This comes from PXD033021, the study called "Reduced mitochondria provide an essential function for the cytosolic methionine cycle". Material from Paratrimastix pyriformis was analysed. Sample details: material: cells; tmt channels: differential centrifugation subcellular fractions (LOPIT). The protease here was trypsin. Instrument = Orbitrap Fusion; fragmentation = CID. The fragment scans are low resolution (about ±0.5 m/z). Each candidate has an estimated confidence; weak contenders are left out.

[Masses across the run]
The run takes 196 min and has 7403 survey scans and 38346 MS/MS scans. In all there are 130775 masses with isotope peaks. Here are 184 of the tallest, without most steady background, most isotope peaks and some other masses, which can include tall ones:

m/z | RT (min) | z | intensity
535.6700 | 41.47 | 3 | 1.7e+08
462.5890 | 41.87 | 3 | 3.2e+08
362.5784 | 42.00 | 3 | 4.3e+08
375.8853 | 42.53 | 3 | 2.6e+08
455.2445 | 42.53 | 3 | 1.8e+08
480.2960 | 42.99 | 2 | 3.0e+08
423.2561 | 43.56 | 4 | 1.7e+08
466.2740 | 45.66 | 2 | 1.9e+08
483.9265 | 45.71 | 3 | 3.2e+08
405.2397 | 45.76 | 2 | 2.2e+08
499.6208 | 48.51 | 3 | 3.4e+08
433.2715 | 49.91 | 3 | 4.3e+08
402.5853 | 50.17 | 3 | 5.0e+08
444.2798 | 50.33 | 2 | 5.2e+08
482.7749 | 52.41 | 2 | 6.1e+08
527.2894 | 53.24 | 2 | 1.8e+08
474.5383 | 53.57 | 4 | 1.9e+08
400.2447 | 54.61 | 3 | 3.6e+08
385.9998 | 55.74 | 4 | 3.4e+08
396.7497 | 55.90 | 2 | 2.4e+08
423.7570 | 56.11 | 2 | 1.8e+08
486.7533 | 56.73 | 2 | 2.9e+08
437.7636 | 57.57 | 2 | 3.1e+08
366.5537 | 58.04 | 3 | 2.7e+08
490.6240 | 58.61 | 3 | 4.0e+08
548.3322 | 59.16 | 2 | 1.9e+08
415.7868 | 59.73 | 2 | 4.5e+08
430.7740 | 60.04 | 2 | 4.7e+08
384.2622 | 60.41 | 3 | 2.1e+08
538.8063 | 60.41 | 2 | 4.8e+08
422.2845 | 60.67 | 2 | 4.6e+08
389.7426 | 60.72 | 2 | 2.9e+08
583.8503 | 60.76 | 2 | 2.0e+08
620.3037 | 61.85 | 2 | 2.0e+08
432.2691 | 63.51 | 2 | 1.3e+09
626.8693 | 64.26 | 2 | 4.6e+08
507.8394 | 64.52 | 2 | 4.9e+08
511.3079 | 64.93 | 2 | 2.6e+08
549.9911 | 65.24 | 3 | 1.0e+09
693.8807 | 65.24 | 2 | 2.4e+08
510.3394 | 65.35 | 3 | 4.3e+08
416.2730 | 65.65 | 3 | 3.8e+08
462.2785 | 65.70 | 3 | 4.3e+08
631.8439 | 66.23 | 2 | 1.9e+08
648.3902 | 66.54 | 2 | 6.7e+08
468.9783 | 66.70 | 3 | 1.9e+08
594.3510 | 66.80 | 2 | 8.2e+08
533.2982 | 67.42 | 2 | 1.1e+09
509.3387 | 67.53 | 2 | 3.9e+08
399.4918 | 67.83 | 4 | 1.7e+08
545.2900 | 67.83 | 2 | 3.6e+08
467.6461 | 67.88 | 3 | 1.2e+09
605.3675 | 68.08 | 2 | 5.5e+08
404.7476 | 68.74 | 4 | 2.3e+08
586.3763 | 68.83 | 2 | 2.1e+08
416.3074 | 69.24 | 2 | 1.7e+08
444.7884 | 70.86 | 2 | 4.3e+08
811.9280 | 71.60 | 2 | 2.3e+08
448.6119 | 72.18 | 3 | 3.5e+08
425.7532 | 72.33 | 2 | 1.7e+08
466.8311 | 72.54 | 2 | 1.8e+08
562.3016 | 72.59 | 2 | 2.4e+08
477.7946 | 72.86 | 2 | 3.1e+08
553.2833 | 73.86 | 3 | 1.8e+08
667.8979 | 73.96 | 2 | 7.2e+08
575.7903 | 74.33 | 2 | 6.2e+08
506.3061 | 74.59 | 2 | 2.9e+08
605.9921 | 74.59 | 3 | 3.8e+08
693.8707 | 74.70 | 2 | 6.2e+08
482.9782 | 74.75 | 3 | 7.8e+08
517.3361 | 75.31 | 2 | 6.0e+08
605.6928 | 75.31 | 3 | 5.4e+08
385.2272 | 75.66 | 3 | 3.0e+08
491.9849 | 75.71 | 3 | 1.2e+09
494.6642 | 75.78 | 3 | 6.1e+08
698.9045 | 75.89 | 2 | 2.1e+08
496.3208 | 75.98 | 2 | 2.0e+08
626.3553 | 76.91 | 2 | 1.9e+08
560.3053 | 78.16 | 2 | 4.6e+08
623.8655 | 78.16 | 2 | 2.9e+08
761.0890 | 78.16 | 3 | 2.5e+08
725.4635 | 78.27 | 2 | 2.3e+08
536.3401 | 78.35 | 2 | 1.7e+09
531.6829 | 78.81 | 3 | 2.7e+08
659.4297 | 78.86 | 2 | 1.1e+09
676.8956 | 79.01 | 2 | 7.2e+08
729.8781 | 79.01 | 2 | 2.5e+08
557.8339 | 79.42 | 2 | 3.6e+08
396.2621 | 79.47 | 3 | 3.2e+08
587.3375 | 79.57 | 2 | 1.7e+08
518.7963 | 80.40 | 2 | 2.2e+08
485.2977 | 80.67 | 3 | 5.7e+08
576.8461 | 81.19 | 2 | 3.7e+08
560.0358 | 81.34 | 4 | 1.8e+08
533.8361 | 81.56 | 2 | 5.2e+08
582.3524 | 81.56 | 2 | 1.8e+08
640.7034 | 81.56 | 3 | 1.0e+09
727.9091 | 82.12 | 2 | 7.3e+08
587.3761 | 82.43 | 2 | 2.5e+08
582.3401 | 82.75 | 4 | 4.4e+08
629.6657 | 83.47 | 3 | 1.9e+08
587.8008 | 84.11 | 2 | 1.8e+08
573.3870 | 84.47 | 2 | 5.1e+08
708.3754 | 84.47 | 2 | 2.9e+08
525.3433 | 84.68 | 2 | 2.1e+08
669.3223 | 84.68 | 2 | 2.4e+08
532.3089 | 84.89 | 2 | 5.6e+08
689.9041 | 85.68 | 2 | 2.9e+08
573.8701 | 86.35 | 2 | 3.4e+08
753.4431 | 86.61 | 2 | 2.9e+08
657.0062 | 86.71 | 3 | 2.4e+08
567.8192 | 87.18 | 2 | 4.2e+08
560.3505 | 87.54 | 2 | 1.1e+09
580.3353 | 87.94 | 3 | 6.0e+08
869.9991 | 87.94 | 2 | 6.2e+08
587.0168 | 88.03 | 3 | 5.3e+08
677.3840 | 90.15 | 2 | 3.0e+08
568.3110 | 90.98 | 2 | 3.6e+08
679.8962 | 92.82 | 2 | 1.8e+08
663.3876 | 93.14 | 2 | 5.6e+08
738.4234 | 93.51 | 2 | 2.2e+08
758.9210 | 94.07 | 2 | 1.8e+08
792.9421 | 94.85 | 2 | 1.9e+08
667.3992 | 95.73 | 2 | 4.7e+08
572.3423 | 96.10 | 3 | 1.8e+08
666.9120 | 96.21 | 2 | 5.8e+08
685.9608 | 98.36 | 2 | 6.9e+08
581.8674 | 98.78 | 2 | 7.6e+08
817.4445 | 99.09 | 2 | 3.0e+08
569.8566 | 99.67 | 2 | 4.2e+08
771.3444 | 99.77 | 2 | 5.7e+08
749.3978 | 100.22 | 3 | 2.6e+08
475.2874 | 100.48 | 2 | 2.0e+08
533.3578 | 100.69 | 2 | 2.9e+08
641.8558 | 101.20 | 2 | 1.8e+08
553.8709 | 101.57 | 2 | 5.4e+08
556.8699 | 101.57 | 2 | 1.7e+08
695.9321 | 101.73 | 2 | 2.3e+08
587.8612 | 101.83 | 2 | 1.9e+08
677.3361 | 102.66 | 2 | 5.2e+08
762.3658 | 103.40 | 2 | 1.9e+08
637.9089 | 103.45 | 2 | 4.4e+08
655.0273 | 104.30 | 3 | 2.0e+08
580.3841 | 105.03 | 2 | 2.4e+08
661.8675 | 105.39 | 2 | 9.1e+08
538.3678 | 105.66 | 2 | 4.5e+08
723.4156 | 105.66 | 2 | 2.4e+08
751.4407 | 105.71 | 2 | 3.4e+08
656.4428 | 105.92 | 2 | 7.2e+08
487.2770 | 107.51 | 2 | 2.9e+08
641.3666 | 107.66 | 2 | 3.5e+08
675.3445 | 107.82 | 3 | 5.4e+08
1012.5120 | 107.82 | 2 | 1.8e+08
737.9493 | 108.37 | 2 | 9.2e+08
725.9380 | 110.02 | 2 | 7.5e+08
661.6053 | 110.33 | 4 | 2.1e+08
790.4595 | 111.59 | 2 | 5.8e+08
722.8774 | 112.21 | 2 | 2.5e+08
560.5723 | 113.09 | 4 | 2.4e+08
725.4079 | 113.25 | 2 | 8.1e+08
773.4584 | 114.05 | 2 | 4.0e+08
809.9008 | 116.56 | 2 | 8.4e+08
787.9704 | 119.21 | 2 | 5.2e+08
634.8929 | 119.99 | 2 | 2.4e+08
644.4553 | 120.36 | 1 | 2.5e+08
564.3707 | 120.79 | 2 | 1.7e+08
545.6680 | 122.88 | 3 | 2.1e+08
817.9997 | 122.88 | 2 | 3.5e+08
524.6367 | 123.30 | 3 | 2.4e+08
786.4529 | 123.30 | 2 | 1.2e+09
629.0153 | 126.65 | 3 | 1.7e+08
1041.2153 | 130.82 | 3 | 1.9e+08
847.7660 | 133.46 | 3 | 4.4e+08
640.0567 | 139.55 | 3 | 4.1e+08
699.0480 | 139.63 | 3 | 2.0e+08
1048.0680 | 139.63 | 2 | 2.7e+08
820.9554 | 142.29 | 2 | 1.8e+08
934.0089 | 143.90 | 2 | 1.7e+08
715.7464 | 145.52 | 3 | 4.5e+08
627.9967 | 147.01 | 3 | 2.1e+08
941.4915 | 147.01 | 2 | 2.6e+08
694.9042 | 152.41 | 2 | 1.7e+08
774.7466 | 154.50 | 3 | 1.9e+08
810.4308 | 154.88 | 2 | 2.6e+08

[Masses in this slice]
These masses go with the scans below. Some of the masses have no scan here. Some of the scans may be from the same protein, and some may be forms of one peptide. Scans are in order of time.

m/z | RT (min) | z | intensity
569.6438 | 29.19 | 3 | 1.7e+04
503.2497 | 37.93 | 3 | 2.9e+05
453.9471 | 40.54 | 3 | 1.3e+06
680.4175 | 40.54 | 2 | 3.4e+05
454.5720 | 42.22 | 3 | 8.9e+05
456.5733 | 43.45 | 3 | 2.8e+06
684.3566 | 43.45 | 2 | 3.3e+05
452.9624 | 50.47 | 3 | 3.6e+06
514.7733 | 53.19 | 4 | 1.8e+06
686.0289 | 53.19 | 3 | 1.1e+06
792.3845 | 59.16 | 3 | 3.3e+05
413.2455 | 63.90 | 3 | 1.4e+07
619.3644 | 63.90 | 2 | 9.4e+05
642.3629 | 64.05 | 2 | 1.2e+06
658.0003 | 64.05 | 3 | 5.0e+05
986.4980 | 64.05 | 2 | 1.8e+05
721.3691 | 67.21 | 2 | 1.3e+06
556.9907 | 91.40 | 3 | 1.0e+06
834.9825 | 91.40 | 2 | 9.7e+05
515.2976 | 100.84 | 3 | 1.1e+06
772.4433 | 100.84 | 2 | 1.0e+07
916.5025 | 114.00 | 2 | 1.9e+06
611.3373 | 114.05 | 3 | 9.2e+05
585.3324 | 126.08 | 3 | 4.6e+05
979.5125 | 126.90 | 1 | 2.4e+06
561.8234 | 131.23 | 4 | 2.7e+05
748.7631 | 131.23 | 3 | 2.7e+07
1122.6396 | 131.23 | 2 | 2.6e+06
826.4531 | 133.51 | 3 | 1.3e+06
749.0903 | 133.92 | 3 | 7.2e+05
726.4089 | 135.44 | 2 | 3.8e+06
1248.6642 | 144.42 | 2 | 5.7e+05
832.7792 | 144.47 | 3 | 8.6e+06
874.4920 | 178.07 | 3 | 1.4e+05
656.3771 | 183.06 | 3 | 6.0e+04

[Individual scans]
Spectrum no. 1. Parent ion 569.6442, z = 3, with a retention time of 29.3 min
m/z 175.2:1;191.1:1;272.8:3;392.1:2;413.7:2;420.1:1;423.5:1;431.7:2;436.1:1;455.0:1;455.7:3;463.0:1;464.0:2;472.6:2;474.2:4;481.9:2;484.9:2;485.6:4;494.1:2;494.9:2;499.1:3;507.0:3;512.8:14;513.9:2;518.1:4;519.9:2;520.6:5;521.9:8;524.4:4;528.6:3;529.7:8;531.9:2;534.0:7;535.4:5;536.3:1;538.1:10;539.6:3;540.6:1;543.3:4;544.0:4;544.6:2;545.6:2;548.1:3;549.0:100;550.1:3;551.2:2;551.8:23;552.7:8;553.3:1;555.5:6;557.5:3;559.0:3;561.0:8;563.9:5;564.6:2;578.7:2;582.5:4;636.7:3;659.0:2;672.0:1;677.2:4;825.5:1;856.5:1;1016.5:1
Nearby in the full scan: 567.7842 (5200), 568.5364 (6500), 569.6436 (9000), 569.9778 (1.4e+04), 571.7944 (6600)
Candidate peptides: no reliable match

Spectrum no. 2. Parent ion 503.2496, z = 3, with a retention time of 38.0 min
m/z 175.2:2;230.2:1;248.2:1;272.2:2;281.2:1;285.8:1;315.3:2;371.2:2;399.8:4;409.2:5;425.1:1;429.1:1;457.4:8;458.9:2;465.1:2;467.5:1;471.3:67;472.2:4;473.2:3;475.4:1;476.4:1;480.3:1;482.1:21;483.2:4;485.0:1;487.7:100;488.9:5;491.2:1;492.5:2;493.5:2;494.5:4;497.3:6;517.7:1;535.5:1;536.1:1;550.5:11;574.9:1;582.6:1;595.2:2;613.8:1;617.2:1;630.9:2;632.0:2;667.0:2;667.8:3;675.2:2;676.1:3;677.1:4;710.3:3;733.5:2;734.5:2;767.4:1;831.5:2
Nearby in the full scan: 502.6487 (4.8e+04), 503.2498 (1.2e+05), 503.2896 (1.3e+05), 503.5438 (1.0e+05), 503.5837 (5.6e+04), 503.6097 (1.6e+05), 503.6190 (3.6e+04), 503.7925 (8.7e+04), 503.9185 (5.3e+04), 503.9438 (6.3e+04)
Candidate peptides:
1. [TMT6plex]-ERPADDADYAR [medium]
Fragment assignments: 399.8 [b5++], 409.2 [y3+], 457.4 [b6++], 550.5 [b8++], 595.2 [y5+], 710.3 [y6+]

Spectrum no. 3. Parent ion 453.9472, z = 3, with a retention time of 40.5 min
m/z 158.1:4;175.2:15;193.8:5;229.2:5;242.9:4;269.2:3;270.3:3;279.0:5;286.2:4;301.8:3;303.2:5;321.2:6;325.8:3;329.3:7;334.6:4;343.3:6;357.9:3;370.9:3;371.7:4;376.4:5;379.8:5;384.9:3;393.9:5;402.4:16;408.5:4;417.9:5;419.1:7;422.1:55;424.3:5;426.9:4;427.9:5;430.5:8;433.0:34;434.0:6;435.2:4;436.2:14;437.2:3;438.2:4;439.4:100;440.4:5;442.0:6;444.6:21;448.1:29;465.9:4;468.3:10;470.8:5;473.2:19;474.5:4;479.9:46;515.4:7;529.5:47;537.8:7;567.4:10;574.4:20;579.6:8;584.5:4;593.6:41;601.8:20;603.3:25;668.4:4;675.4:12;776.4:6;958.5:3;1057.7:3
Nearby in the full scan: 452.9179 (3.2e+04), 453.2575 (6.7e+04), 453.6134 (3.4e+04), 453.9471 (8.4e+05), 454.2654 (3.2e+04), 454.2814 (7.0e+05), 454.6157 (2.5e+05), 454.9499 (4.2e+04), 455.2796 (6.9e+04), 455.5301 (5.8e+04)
Candidate peptides:
1. [TMT6plex]-RVVTTTAVQR [high]
Fragment assignments: 158.1 [y1-NH3+], 175.2 [y1+], 286.2 [y2-NH3+], 303.2 [y2+], 343.3 [b4++], 393.9 [b5++], 402.4 [y3+], 438.2 [y8++], 444.6 [b6++], 448.1 [p-H2O+++], 468.3 [b2-NH3+], 473.2 [y4+], 479.9 [b7++], 529.5 [b8++], 567.4 [b3-NH3+], 574.4 [y5+], 593.6 [b9++], 675.4 [y6+], 776.4 [y7+], 958.5 [b7+], 1057.7 [b8+]

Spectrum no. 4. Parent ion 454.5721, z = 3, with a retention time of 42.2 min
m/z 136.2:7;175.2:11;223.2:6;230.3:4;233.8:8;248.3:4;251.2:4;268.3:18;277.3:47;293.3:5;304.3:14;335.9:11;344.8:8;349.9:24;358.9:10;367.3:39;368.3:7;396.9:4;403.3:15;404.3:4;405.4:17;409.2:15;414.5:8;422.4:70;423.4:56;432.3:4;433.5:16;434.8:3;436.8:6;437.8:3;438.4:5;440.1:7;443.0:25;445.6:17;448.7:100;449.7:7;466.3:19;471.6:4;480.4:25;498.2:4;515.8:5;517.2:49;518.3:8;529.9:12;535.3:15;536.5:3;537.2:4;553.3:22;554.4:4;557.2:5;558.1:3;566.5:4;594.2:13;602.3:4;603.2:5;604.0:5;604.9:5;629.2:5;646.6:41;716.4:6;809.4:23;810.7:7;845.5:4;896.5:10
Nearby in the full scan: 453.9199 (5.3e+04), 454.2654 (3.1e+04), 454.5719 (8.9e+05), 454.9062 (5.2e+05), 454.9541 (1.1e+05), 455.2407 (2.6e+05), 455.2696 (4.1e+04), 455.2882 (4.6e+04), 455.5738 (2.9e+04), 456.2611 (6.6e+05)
Candidate peptides:
1. [TMT6plex]-HVSYENVER [high]
Fragment assignments: 136.2 [immonium Y], 175.2 [y1+], 233.8 [b2++], 277.3 [b3++], 304.3 [y2+], 349.9 [b4-H2O++], 358.9 [b4++], 367.3 [b1+], 368.3 [b1+ isotope], 403.3 [y3+], 404.3 [y3+ isotope], 405.4 [y6++], 414.5 [b5-H2O++], 438.4 [a2+], 466.3 [b2+], 480.4 [b6++], 498.2 [y8++], 517.2 [y4+], 518.3 [y4+ isotope], 529.9 [b7++], 535.3 [b3-H2O+], 553.3 [b3+], 554.4 [b3+ isotope], 594.2 [b8++], 646.6 [y5+], 716.4 [b4+], 809.4 [y6+], 845.5 [b5+], 896.5 [y7+]

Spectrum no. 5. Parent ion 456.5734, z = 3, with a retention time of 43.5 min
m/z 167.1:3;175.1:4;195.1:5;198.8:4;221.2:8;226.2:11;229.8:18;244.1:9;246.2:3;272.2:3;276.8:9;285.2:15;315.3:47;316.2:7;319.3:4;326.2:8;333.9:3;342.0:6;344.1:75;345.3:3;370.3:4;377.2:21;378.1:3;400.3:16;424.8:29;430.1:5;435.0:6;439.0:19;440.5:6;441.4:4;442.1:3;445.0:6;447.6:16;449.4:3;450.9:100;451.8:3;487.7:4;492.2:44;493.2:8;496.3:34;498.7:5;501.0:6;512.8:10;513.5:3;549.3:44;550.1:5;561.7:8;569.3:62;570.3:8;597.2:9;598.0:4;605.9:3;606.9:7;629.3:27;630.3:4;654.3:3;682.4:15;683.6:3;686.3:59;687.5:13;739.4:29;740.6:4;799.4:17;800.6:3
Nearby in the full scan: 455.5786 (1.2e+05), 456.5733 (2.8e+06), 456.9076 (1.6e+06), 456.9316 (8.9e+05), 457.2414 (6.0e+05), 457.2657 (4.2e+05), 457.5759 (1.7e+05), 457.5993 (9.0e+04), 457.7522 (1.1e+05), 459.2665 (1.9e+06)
Candidate peptides:
1. [TMT6plex]-NPQLGHDMAR [high]
Fragment assignments: 175.1 [y1+], 246.2 [y2+], 285.2 [b3++], 315.3 [y5++], 344.1 [b1+ or y6++], 377.2 [y3+], 378.1 [y3+ isotope], 400.3 [y7++], 439.0 [b6++], 450.9 [p-H2O+++], 492.2 [y4+], 493.2 [y4+ isotope], 496.3 [b7++], 512.8 [y9++], 561.7 [b8++], 569.3 [b3+], 570.3 [b3+ isotope], 597.2 [b9++], 629.3 [y5+], 630.3 [y5+ isotope], 682.4 [b4+], 683.6 [b4+ isotope], 686.3 [y6+], 687.5 [y6+ isotope], 739.4 [b5+], 740.6 [b5+ isotope], 799.4 [y7+], 800.6 [y7+ isotope]

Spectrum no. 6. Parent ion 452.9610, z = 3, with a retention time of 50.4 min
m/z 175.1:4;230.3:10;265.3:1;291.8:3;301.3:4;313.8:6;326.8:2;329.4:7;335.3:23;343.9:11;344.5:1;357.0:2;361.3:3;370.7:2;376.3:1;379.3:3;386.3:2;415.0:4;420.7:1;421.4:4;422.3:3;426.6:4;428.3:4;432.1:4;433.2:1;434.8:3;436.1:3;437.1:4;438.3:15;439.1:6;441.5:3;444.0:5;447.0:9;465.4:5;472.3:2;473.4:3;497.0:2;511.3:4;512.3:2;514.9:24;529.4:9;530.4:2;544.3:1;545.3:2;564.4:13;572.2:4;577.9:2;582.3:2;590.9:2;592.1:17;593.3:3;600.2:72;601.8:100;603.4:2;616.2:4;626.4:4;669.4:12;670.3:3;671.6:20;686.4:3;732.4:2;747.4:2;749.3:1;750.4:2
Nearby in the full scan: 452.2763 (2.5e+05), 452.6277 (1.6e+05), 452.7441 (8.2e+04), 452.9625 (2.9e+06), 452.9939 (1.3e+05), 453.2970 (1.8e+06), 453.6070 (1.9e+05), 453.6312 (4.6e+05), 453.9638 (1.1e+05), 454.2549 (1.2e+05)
Candidate peptides:
1. [TMT6plex]-VVTAAPGK[TMT6plex]R [medium]
Fragment assignments: 175.1 [y1+], 329.4 [b1+], 343.9 [y4++ or y8+++], 379.3 [y5++], 415.0 [y6++], 428.3 [b2+], 447.0 [p-H2O+++], 465.4 [y7++], 514.9 [y8++], 529.4 [b3+], 530.4 [b3+ isotope], 592.1 [b8++], 600.2 [b4+], 669.4 [y4-NH3+], 670.3 [y4-NH3+ isotope], 671.6 [b5+], 686.4 [y4+]

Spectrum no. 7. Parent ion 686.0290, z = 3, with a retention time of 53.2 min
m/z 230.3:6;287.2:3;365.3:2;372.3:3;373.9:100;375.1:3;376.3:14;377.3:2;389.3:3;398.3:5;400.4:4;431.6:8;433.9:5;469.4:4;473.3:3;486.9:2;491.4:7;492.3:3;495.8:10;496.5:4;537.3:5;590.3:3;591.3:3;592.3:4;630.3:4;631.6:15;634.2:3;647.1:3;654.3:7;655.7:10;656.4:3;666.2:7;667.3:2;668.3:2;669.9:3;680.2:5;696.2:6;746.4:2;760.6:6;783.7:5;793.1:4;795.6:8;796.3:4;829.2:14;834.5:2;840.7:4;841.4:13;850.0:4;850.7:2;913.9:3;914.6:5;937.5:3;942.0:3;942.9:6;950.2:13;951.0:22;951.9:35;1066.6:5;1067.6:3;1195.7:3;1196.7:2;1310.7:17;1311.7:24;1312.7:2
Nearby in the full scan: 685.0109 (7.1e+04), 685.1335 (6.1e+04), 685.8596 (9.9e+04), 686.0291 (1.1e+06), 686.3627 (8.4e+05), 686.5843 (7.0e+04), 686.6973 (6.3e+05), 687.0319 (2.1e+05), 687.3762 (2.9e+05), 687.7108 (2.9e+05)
Candidate peptides:
1. [TMT6plex]-GIHEEAAEEDVRDK[TMT6plex] [high]
Fragment assignments: 287.2 [b1+], 372.3 [a2+], 373.9 [y7+++ or y4++], 376.3 [y1+], 377.3 [y1+ isotope], 400.4 [b2+], 469.4 [b7++], 491.4 [y2+], 492.3 [y2+ isotope], 495.8 [y6++], 537.3 [b3+], 631.6 [y9++], 655.7 [b10++], 760.6 [y11++], 795.6 [b5+], 829.2 [y12++], 937.5 [b7+], 1066.6 [b8+], 1067.6 [b8+ isotope], 1195.7 [b9+], 1196.7 [b9+ isotope], 1310.7 [b10+]

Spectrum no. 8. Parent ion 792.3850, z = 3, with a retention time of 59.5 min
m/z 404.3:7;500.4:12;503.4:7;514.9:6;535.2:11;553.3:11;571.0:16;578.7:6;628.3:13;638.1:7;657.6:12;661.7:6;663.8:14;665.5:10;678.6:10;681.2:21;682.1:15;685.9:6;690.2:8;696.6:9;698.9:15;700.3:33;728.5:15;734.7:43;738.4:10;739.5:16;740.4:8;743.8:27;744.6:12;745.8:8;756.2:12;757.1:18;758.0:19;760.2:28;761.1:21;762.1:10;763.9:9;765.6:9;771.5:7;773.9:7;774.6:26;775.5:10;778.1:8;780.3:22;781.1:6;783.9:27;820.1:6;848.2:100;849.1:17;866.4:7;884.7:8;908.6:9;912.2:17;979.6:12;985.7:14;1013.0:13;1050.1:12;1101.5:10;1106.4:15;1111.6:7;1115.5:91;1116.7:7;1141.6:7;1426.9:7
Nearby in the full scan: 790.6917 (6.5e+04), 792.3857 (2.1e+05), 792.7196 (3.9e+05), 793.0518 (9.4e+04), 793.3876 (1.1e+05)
Candidate peptides:
1. [TMT6plex]-QAAQQQQQQQAQVQM[Oxidation]QMQ [medium]
2. [TMT6plex]-QAAQQQQQQQAQVQMQM[Oxidation]Q [very low]
Positional isomers that this scan does not fully resolve.
Fragment assignments (best match): 500.4 [b3+], 535.2 [y4-H2O+], 553.3 [y4+], 628.3 [b4+], 681.2 [y5+], 698.9 [b10++], 734.7 [b11++], 738.4 [b5-H2O+], 739.5 [b5-NH3+], 740.4 [b5-NH3+ isotope], 780.3 [y6+], 781.1 [y6+ isotope], 848.2 [b13++], 866.4 [b6-H2O+], 908.6 [y7+], 912.2 [b14++], 979.6 [y8+], 985.7 [b15++]

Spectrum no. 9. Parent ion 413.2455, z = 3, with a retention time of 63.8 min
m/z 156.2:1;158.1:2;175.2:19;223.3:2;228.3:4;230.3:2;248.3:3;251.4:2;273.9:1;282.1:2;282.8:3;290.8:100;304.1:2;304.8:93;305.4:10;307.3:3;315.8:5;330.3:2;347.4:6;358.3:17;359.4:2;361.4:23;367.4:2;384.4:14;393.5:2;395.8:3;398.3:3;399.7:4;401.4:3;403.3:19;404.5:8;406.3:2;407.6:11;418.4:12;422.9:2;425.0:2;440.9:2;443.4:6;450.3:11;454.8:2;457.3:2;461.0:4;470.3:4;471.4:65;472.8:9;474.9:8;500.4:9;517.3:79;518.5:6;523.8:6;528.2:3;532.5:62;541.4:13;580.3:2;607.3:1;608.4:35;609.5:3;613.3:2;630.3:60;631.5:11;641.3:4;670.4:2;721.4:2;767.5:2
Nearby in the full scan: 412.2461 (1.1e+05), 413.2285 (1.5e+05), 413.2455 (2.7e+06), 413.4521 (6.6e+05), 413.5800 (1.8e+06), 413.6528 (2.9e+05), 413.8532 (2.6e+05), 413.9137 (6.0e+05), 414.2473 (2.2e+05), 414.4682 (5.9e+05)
Candidate peptides:
1. [TMT6plex]-QIHLNIDR [high]
Fragment assignments: 175.2 [y1+], 304.8 [b3++], 315.8 [y5++], 358.3 [b1+], 359.4 [b1+ isotope], 361.4 [b4++], 384.4 [y6++], 403.3 [y3+], 407.6 [p-H2O+++], 418.4 [b5++], 443.4 [a2+], 471.4 [b2+], 474.9 [b6++], 517.3 [y4+], 518.5 [y4+ isotope], 532.5 [b7++], 580.3 [a3+], 608.4 [b3+], 609.5 [b3+ isotope], 630.3 [y5+], 631.5 [y5+ isotope], 767.5 [y6+]

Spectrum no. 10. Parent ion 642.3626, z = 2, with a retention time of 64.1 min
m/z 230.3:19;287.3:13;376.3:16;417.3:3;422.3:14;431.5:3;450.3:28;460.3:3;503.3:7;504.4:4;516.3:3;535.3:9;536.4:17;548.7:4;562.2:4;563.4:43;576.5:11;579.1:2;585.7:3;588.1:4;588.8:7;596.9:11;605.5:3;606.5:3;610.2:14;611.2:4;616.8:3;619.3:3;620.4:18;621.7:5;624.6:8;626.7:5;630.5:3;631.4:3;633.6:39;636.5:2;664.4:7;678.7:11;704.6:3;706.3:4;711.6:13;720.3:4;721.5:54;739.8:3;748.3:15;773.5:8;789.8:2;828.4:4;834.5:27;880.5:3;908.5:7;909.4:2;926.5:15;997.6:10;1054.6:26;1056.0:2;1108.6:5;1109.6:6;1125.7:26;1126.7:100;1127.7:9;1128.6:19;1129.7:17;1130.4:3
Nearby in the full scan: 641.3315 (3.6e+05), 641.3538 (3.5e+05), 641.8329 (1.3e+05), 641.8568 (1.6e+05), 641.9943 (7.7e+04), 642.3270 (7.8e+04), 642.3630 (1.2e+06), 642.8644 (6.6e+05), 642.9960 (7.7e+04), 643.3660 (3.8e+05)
Candidate peptides:
1. [TMT6plex]-GYLGQC[Carbamidomethyl]K[TMT6plex] [high]
Fragment assignments: 287.3 [b1+], 376.3 [y1+], 422.3 [a2+], 450.3 [b2+], 535.3 [a3+], 536.4 [y2+], 563.4 [b3+], 620.4 [b4+], 633.6 [p-H2O++], 664.4 [y3+], 721.5 [y4+], 748.3 [b5+], 834.5 [y5+], 880.5 [a6+], 908.5 [b6+], 909.4 [b6+ isotope], 997.6 [y6+]

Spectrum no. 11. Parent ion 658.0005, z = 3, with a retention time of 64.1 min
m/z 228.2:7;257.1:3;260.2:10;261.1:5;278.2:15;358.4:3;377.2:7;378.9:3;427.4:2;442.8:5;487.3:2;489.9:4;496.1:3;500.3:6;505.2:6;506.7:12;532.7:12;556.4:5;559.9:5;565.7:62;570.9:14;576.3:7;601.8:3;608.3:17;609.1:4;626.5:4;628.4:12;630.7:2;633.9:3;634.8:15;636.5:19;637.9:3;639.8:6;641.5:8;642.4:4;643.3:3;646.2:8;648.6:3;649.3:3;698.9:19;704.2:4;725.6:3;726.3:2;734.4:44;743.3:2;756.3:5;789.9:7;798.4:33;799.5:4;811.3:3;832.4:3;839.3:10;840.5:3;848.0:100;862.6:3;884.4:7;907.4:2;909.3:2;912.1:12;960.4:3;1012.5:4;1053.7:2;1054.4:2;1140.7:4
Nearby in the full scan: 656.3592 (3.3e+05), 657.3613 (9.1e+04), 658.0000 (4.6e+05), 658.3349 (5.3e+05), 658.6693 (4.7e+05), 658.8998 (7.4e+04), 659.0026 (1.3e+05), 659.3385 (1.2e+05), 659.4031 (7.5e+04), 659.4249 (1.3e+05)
Candidate peptides:
1. [TMT6plex]-QAAQQQQQQQAQVQM [fairly high]
Fragment assignments: 278.2 [y2+], 377.2 [y3+], 487.3 [y4-H2O+], 500.3 [b3+], 505.2 [y4+], 506.7 [b7++], 570.9 [b8++], 576.3 [y5+], 628.4 [b4+], 634.8 [b9++], 698.9 [b10++], 734.4 [b11++], 756.3 [b5+], 798.4 [b12++], 832.4 [y7+], 848.0 [b13++], 884.4 [b6+], 912.1 [b14++], 960.4 [y8+], 1012.5 [b7+], 1140.7 [b8+]

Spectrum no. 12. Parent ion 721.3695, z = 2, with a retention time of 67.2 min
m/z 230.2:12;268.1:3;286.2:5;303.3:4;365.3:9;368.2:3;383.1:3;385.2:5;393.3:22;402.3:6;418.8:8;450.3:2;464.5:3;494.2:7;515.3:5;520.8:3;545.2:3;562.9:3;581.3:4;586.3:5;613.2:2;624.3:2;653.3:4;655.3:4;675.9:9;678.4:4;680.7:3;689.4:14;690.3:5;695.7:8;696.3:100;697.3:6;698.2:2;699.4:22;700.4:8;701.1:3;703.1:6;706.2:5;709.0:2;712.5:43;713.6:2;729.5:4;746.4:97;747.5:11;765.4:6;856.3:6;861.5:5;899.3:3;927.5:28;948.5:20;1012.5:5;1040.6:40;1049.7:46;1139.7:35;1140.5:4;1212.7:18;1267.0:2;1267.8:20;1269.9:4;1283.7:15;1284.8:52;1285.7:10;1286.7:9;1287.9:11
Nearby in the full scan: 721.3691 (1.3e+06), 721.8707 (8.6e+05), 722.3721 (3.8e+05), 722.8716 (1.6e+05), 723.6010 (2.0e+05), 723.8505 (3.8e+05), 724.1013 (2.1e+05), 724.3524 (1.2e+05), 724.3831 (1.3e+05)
Candidate peptides:
1. [TMT6plex]-YTSDC[Carbamidomethyl]ALVQR [high]
Fragment assignments: 286.2 [y2-NH3+], 303.3 [y2+], 365.3 [a1+], 385.2 [y3-NH3+], 393.3 [b1+], 402.3 [y3+], 494.2 [b2+], 515.3 [y4+], 581.3 [b3+], 586.3 [y5+], 678.4 [b4-H2O+], 696.3 [b4+], 697.3 [b4+ isotope], 712.5 [p-H2O++], 729.5 [y6-NH3+], 746.4 [y6+], 747.5 [y6+ isotope], 856.3 [b5+], 861.5 [y7+], 927.5 [b6+], 948.5 [y8+], 1012.5 [a7+], 1040.6 [b7+], 1049.7 [y9+], 1139.7 [b8+], 1267.8 [b9+]

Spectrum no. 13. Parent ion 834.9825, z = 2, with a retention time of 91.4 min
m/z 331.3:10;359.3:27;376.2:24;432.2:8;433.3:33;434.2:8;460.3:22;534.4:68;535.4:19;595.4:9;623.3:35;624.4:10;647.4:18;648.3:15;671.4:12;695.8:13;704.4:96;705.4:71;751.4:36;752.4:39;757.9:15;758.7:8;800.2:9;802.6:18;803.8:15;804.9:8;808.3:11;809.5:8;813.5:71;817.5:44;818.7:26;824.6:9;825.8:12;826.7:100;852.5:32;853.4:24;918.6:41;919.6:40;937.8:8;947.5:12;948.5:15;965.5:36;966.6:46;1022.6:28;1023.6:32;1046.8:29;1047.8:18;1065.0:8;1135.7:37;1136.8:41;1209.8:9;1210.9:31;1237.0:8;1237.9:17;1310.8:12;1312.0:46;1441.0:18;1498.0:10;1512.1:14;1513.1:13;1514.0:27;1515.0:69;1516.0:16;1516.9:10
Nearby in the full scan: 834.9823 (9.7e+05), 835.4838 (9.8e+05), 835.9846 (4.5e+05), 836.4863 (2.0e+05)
Candidate peptides:
1. [TMT6plex]-ETYQTLGITGK[TMT6plex] [high]
Fragment assignments: 331.3 [a1+], 359.3 [b1+ or y1-NH3+], 376.2 [y1+], 432.2 [a2+], 433.3 [y2+], 434.2 [y2+ isotope], 460.3 [b2+], 534.4 [y3+], 535.4 [y3+ isotope], 595.4 [a3+], 623.3 [b3+], 624.4 [b3+ isotope], 647.4 [y4+], 704.4 [y5+], 751.4 [b4+], 817.5 [y6+], 852.5 [b5+], 918.6 [y7+], 947.5 [b6-H2O+], 948.5 [b6-NH3+], 965.5 [b6+], 1022.6 [b7+], 1046.8 [y8+], 1047.8 [y8+ isotope], 1135.7 [b8+], 1209.8 [y9+], 1310.8 [y10+]

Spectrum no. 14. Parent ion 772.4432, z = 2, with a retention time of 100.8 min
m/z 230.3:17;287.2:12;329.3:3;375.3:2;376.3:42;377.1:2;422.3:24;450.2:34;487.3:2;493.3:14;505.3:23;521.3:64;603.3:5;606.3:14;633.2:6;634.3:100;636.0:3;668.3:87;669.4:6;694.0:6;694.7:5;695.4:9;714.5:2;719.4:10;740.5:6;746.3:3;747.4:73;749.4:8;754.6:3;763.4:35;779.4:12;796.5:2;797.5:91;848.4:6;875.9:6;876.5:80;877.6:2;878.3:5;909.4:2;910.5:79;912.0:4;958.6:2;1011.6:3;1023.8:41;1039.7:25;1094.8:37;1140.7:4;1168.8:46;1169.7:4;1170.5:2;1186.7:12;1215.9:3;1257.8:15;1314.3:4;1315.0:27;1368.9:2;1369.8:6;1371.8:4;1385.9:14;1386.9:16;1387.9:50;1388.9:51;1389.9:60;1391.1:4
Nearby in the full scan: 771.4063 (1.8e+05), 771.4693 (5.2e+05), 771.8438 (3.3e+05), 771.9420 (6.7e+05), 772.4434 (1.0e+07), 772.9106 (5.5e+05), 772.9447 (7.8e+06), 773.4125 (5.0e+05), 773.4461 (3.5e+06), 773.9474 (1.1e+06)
Candidate peptides:
1. [TMT6plex]-GYALIEYEK[TMT6plex] [high]
Fragment assignments: 287.2 [b1+], 376.3 [y1+], 377.1 [y1+ isotope], 422.3 [a2+], 450.2 [b2+], 487.3 [y2-H2O+], 493.3 [a3+], 505.3 [y2+], 521.3 [b3+], 634.3 [b4+], 668.3 [y3+], 669.4 [y3+ isotope], 719.4 [a5+], 747.4 [b5+], 763.4 [p-H2O++], 779.4 [y4-H2O+], 797.5 [y4+], 876.5 [b6+], 877.6 [b6+ isotope], 910.5 [y5+], 1011.6 [a7+], 1023.8 [y6+], 1039.7 [b7+], 1094.8 [y7+], 1140.7 [a8+], 1168.8 [b8+], 1169.7 [b8+ isotope], 1257.8 [y8+]

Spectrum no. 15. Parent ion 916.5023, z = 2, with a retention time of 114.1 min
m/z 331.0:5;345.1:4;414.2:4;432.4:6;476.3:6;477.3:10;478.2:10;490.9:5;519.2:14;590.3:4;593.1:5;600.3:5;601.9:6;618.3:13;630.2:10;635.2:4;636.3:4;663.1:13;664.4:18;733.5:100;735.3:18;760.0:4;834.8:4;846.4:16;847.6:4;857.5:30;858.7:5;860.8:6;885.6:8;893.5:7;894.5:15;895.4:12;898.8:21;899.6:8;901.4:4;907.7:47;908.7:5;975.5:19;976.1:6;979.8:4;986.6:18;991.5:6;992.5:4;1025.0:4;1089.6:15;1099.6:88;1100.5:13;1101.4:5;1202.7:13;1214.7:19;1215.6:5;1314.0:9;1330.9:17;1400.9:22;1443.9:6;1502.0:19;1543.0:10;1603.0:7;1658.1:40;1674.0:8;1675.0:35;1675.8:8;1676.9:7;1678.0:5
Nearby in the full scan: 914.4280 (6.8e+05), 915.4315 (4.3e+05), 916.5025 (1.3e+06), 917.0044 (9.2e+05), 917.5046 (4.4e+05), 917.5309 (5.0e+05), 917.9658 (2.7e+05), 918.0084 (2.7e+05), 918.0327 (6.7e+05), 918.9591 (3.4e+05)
Candidate peptides:
1. [TMT6plex]-TTSVDLENLQLVDR [high]
Fragment assignments: 414.2 [b2-H2O+], 432.4 [b2+], 519.2 [b3+], 600.3 [b4-H2O+], 618.3 [b4+], 630.2 [y5+], 733.5 [b5+], 846.4 [b6+], 847.6 [b6+ isotope], 857.5 [y7+], 907.7 [p-H2O++], 975.5 [b7+], 986.6 [y8+], 1089.6 [b8+], 1099.6 [y9+], 1100.5 [y9+ isotope], 1202.7 [b9+], 1214.7 [y10+], 1215.6 [y10+ isotope], 1330.9 [b10+], 1400.9 [y12+], 1443.9 [b11+], 1502.0 [y13+], 1543.0 [b12+], 1658.1 [b13+]

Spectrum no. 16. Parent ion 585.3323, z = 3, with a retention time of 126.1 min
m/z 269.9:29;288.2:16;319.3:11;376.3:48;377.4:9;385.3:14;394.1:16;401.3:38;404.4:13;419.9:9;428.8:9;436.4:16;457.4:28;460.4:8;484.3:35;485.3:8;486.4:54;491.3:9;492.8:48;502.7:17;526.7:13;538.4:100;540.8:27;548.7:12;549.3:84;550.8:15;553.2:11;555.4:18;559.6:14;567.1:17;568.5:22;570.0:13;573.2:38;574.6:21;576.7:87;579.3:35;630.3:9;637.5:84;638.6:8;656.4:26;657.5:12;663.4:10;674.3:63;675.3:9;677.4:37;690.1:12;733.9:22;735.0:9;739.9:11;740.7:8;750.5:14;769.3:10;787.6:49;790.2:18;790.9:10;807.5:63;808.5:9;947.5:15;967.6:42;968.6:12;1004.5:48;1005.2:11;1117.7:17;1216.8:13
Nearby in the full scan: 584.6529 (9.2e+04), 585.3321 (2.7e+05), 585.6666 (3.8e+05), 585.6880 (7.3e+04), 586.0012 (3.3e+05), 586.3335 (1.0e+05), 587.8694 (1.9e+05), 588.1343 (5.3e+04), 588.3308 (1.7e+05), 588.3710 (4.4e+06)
Candidate peptides:
1. [TMT6plex]-DVETLC[Carbamidomethyl]GLVHILR [high]
Fragment assignments: 269.9 [y4++ or y7+++], 288.2 [y2+], 319.3 [y5++], 401.3 [y3+], 404.4 [y7++], 484.3 [y8++], 502.7 [b7++], 538.4 [y4+], 540.8 [y9++], 555.4 [b3-H2O+], 559.6 [b8++], 573.2 [b3+], 579.3 [p-H2O+++], 637.5 [y5+], 638.6 [y5+ isotope], 674.3 [b4+], 675.3 [b4+ isotope], 677.4 [b10++], 733.9 [b11++], 750.5 [y6+], 769.3 [b5-H2O+], 787.6 [b5+], 790.9 [b12++], 807.5 [y7+], 808.5 [y7+ isotope], 947.5 [b6+], 967.6 [y8+], 968.6 [y8+ isotope], 1004.5 [b7+], 1117.7 [b8+], 1216.8 [b9+]

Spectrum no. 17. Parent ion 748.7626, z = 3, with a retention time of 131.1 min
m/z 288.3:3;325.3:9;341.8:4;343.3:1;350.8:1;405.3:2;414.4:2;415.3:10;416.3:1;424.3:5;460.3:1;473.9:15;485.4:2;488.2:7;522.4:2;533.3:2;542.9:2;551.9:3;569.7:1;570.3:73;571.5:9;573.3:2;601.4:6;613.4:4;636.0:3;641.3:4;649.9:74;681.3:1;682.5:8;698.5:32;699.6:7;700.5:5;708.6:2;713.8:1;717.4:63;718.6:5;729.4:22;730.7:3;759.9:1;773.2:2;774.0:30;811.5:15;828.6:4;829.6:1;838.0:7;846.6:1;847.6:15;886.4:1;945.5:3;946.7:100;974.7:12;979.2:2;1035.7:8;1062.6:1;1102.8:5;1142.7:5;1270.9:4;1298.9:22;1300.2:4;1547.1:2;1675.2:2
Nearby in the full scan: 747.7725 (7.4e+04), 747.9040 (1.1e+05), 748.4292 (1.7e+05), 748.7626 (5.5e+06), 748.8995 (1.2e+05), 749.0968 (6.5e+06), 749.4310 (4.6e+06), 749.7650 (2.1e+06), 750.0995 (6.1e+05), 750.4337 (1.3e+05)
Candidate peptides:
1. [TMT6plex]-IAAQSFVPVQYIQPGQIR [high]
Fragment assignments: 288.3 [y2+], 343.3 [b1+], 414.4 [b2+], 473.9 [b7++], 551.9 [y9++], 570.3 [y5+], 571.5 [y5+ isotope], 601.4 [y10++], 613.4 [b4+], 636.0 [b10++], 649.9 [y11++], 682.5 [b5-H2O+], 698.5 [y6+], 717.4 [b11++], 774.0 [b12++], 811.5 [y7+], 838.0 [b13++], 847.6 [b6+], 946.7 [b7+], 974.7 [y8+], 1035.7 [b17++], 1102.8 [y9+], 1142.7 [b9+], 1270.9 [b10+], 1298.9 [y11+]

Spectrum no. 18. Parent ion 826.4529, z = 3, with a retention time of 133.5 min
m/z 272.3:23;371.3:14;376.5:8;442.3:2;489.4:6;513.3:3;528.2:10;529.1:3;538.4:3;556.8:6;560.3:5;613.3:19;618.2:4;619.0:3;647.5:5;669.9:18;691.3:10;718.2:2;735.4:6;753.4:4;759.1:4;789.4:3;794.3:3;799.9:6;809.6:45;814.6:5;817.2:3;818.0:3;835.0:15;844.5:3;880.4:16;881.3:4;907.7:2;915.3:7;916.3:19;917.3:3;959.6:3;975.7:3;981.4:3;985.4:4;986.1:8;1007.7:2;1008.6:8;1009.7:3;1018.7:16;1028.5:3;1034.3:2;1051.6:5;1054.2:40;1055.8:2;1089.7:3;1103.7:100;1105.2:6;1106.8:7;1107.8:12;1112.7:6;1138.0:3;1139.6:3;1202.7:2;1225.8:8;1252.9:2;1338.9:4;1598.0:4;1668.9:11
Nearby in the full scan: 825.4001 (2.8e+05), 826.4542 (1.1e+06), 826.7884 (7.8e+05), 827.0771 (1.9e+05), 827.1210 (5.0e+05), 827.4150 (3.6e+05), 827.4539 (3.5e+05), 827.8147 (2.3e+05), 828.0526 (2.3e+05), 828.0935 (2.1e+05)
Candidate peptides:
1. [TMT6plex]-MQAMPQPVILMQAPAQAAVPR [high]
Fragment assignments: 272.3 [y2+], 371.3 [y3+], 442.3 [y4+], 489.4 [b2+], 513.3 [y5+], 560.3 [b3+], 669.9 [b10++], 691.3 [b4+], 735.4 [b11++], 809.6 [y8+], 835.0 [b13++], 880.4 [y9+], 881.3 [y9+ isotope], 916.3 [b6+], 917.3 [b6+ isotope], 959.6 [y18++], 1008.6 [y10+], 1018.7 [b17++], 1054.2 [b18++], 1103.7 [b19++], 1112.7 [b8+], 1139.6 [y11+], 1225.8 [b9+], 1338.9 [b10+], 1598.0 [b12+], 1668.9 [b13+]

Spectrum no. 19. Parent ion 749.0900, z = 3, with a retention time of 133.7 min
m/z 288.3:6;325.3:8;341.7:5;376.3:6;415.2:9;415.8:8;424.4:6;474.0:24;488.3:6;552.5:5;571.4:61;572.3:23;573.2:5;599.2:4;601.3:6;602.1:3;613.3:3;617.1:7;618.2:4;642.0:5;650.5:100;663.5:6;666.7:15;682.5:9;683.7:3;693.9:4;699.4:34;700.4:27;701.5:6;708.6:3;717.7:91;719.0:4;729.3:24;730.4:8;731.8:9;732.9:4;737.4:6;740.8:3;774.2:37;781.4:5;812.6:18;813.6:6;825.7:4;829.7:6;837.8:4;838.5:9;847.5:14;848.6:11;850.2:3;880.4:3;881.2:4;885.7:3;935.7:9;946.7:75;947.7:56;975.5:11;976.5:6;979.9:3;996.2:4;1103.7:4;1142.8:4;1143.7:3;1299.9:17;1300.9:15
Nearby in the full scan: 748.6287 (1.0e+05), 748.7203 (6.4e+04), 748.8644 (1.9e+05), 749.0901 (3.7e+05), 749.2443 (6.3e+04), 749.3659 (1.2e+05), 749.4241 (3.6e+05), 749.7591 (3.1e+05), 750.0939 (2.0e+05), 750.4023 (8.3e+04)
Against scan 17, this peptide measures about 0.98 Da heavier. Shared peaks include that scan's b4+, b6+, b7+, b7++, b11++, b12++, b13++ and y2+.
Candidate peptides:
1. [TMT6plex]-IAAQSFVPVQYIQPGQ[Deamidated]IR [fairly high]
Fragment assignments: 288.3 [y2+], 474.0 [b7++], 488.3 [y8++], 552.5 [y9++], 571.4 [y5+], 572.3 [y5+ isotope], 613.3 [b4+], 650.5 [y11++], 682.5 [b5-H2O+ or y6-NH3+], 699.4 [y6+], 717.7 [b11++], 774.2 [b12++], 812.6 [y7+], 813.6 [y7+ isotope], 838.5 [b13++], 847.5 [b6+], 881.2 [y15++], 946.7 [b7+], 947.7 [b7+ isotope], 975.5 [y8+], 976.5 [y8+ isotope], 1103.7 [y9+], 1299.9 [y11+], 1300.9 [y11+ isotope]

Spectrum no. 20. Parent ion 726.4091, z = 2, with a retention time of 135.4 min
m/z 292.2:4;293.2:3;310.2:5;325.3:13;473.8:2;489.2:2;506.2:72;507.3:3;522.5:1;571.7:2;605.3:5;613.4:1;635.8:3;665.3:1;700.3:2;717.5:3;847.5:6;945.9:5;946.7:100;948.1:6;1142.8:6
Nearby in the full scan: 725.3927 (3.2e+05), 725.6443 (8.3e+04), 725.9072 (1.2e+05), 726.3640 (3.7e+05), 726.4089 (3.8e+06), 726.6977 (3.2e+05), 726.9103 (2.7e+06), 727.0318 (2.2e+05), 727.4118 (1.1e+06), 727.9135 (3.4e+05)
Against scan 17, this peptide measures about 792.46 Da lighter. Recurring here: that scan's b4+, b6+, b7+ and b9+. Moved by the same mass: scan 17's y9+ to 310.2 (y2+ here), y11+ to 506.2 (y4+ here).
Candidate peptides:
1. [TMT6plex]-IAAQSFVPVQY [high]
Fragment assignments: 292.2 [y2-H2O+], 310.2 [y2+], 506.2 [y4+], 507.3 [y4+ isotope], 605.3 [y5+], 613.4 [b4+], 717.5 [p-H2O++], 847.5 [b6+], 946.7 [b7+], 1142.8 [b9+]

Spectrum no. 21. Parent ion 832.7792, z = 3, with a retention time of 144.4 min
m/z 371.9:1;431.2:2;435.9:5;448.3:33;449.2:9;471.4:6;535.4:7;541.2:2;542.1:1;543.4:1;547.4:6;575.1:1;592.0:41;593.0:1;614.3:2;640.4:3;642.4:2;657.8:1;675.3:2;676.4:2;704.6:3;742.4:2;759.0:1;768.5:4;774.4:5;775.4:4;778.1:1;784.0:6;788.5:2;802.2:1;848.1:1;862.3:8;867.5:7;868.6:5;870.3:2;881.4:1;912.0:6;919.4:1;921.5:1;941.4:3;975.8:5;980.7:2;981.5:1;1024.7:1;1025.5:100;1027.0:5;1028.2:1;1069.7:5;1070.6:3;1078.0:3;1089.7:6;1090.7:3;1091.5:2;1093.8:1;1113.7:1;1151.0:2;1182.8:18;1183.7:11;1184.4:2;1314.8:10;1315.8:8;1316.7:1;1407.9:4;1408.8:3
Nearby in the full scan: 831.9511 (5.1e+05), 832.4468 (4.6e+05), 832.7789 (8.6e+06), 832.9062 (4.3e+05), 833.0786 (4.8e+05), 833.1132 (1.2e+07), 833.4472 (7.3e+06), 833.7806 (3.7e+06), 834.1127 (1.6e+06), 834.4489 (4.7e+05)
Candidate peptides:
1. [TMT6plex]-QQQQQAQLPQPAFVQVPQGF [high]
Fragment assignments: 448.3 [y4+], 449.2 [y4+ isotope], 547.4 [y5+], 592.0 [b8++], 704.6 [b10++], 742.4 [b4+], 774.4 [y7+], 862.3 [b13++], 1025.5 [b16++], 1069.7 [b7+], 1070.6 [b7+ isotope], 1089.7 [y10+], 1090.7 [y10+ isotope], 1182.8 [b8+], 1183.7 [b8+ isotope], 1314.8 [y12+], 1315.8 [y12+ isotope], 1407.9 [b10+], 1408.8 [b10+ isotope]

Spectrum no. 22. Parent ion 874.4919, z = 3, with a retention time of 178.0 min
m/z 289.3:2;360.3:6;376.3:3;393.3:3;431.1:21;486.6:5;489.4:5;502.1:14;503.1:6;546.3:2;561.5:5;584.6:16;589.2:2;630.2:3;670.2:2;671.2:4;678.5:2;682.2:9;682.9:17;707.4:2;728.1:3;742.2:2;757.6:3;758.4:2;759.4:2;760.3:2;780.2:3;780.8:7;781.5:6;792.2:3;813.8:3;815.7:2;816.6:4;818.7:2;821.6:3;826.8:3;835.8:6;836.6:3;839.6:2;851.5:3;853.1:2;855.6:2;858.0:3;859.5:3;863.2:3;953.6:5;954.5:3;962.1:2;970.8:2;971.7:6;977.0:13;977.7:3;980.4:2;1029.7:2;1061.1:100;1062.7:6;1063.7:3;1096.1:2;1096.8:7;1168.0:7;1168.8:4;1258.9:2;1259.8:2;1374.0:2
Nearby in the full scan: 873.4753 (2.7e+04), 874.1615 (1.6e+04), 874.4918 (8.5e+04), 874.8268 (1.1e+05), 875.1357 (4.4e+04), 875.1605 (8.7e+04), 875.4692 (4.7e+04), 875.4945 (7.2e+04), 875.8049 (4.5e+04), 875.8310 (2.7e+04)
Candidate peptides:
1. [Acetyl]-MDAAAPAPVPVPVPVPVPDAAQLK[TMT6plex] [high]
Fragment assignments: 289.3 [b2+], 360.3 [b3+], 376.3 [y1+], 431.1 [b4+], 489.4 [y2+], 502.1 [b5+], 503.1 [b5+ isotope], 584.6 [y9++], 670.2 [b7+], 678.5 [b14++], 682.9 [y11++], 728.1 [b15++], 780.8 [y13++], 953.6 [y7-H2O+], 954.5 [y7-H2O+ isotope], 971.7 [y7+], 977.0 [y17++], 1061.1 [y19++], 1062.7 [b11+], 1063.7 [b11+ isotope], 1258.9 [b13+]

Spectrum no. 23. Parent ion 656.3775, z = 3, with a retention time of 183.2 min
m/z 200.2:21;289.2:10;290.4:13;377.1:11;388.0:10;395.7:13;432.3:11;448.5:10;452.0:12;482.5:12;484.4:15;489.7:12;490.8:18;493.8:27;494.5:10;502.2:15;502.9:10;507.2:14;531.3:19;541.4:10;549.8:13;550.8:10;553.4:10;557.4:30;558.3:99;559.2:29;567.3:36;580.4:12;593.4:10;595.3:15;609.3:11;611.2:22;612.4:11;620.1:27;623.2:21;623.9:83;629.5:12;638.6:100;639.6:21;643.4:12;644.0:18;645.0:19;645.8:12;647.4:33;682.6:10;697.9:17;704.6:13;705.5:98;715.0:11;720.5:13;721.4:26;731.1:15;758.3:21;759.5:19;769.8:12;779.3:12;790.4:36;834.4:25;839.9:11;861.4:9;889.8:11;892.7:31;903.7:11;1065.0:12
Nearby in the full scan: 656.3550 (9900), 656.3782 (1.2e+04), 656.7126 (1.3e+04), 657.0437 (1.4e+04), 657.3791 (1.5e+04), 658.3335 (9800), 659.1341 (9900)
Candidate peptides:
1. [TMT6plex]-AFQTILTEIYGIVNR [high]
Fragment assignments: 289.2 [y2+], 482.5 [y8++], 502.9 [b7++], 558.3 [y5+], 559.2 [y5+ isotope], 567.3 [b8++], 623.9 [b9++], 705.5 [b10++], 721.4 [y6+], 790.4 [b5+ or b12++], 834.4 [y7+], 839.9 [b13++], 903.7 [b6+]

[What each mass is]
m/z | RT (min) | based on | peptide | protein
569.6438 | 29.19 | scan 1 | unknown | -
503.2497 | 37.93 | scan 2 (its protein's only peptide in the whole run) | [TMT6plex]-ERPADDADYAR (uncertain) | Ubiquitin-conjugating enzyme E2 W (A0ABQ8UUR0), if the peptide is right (rests on one peptide)
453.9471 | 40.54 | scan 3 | [TMT6plex]-RVVTTTAVQR | Uncharacterized protein (A0ABQ8UHU9)
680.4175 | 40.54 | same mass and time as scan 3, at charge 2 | [TMT6plex]-RVVTTTAVQR | Uncharacterized protein (A0ABQ8UHU9)
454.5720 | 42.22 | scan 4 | [TMT6plex]-HVSYENVER | Ras-related protein Rab-11B (A0ABQ8UGR0)
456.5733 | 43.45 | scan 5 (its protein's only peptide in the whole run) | [TMT6plex]-NPQLGHDMAR | Uncharacterized protein (A0ABQ8UPX3) (rests on one peptide)
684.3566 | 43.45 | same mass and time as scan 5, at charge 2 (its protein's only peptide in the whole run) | [TMT6plex]-NPQLGHDMAR | Uncharacterized protein (A0ABQ8UPX3) (rests on one peptide)
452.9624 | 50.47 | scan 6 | [TMT6plex]-VVTAAPGK[TMT6plex]R (uncertain) | Uncharacterized protein (A0ABQ8UHU9), if the peptide is right
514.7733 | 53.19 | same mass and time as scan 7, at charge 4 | [TMT6plex]-GIHEEAAEEDVRDK[TMT6plex] | RNA-binding protein Y14 (A0ABQ8UN98)
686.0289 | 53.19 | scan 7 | [TMT6plex]-GIHEEAAEEDVRDK[TMT6plex] | RNA-binding protein Y14 (A0ABQ8UN98)
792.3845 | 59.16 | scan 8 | [TMT6plex]-QAAQQQQQQQAQVQM[Oxidation]QMQ (site uncertain) | Uncharacterized protein (A0ABQ8UHU9)
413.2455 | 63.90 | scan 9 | [TMT6plex]-QIHLNIDR | RNA-binding protein Y14 (A0ABQ8UN98)
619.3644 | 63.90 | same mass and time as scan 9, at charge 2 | [TMT6plex]-QIHLNIDR | RNA-binding protein Y14 (A0ABQ8UN98)
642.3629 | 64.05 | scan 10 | [TMT6plex]-GYLGQC[Carbamidomethyl]K[TMT6plex] | WASH complex subunit CCDC53 (A0ABQ8UI49)
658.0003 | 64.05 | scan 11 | [TMT6plex]-QAAQQQQQQQAQVQM | Uncharacterized protein (A0ABQ8UHU9)
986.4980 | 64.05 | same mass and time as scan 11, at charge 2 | [TMT6plex]-QAAQQQQQQQAQVQM | Uncharacterized protein (A0ABQ8UHU9)
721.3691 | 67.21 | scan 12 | [TMT6plex]-YTSDC[Carbamidomethyl]ALVQR | WASH complex subunit CCDC53 (A0ABQ8UI49)
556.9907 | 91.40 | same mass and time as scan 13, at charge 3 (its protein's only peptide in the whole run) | [TMT6plex]-ETYQTLGITGK[TMT6plex] | Ribonucleases P/MRP protein subunit RPP40 (A0ABQ8URI4) (rests on one peptide)
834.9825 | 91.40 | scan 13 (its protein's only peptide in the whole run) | [TMT6plex]-ETYQTLGITGK[TMT6plex] | Ribonucleases P/MRP protein subunit RPP40 (A0ABQ8URI4) (rests on one peptide)
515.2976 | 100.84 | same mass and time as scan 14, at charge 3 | [TMT6plex]-GYALIEYEK[TMT6plex] | RNA-binding protein Y14 (A0ABQ8UN98)
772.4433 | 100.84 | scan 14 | [TMT6plex]-GYALIEYEK[TMT6plex] | RNA-binding protein Y14 (A0ABQ8UN98)
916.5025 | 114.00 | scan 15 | [TMT6plex]-TTSVDLENLQLVDR | WASH complex subunit CCDC53 (A0ABQ8UI49)
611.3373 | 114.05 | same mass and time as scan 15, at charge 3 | [TMT6plex]-TTSVDLENLQLVDR | WASH complex subunit CCDC53 (A0ABQ8UI49)
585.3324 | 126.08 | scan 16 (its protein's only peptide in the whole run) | [TMT6plex]-DVETLC[Carbamidomethyl]GLVHILR | Conserved oligomeric Golgi complex subunit 3 (A0ABQ8UBG5) (rests on one peptide)
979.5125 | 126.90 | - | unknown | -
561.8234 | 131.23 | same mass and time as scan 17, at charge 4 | [TMT6plex]-IAAQSFVPVQYIQPGQIR | Uncharacterized protein (A0ABQ8UHU9)
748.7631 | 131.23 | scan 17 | [TMT6plex]-IAAQSFVPVQYIQPGQIR | Uncharacterized protein (A0ABQ8UHU9)
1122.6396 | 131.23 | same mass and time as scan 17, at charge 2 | [TMT6plex]-IAAQSFVPVQYIQPGQIR | Uncharacterized protein (A0ABQ8UHU9)
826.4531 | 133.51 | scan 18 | [TMT6plex]-MQAMPQPVILMQAPAQAAVPR | Uncharacterized protein (A0ABQ8UHU9)
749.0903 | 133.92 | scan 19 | [TMT6plex]-IAAQSFVPVQYIQPGQ[Deamidated]IR | Uncharacterized protein (A0ABQ8UHU9)
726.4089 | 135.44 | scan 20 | [TMT6plex]-IAAQSFVPVQY | Uncharacterized protein (A0ABQ8UHU9)
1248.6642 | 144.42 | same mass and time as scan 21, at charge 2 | [TMT6plex]-QQQQQAQLPQPAFVQVPQGF | Uncharacterized protein (A0ABQ8UHU9)
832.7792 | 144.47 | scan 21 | [TMT6plex]-QQQQQAQLPQPAFVQVPQGF | Uncharacterized protein (A0ABQ8UHU9)
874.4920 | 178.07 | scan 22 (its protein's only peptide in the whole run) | [Acetyl]-MDAAAPAPVPVPVPVPVPDAAQLK[TMT6plex] | Uncharacterized protein (A0ABQ8V105) (rests on one peptide)
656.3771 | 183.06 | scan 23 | [TMT6plex]-AFQTILTEIYGIVNR | Ras-related protein Rab-11B (A0ABQ8UGR0)

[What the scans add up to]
- Scans 3, 8, 11, 17, 18, 19, 20 and 21: 7 peptides of Uncharacterized protein (PAPYR_5337, A0ABQ8UHU9). These scans cover residues 65-82, 91-100, 107-143 and 150-169 of its 212 residues. Scan 6 may belong here too.
- Scans 4 and 23: 2 peptides of Ras-related protein Rab-11B (PAPYR_5831, A0ABQ8UGR0). These scans cover residues 97-105 and 165-179 of its 215 residues.
- Scans 7, 9 and 14: 3 peptides of RNA-binding protein Y14 (PAPYR_4003, A0ABQ8UN98). These scans cover residues 57-70, 79-86 and 93-101 of its 171 residues.
- Scans 10, 12 and 15: 3 peptides of WASH complex subunit CCDC53 (PAPYR_6348, A0ABQ8UI49). These scans cover residues 601-610, 617-623 and 978-991 of its 1883 residues.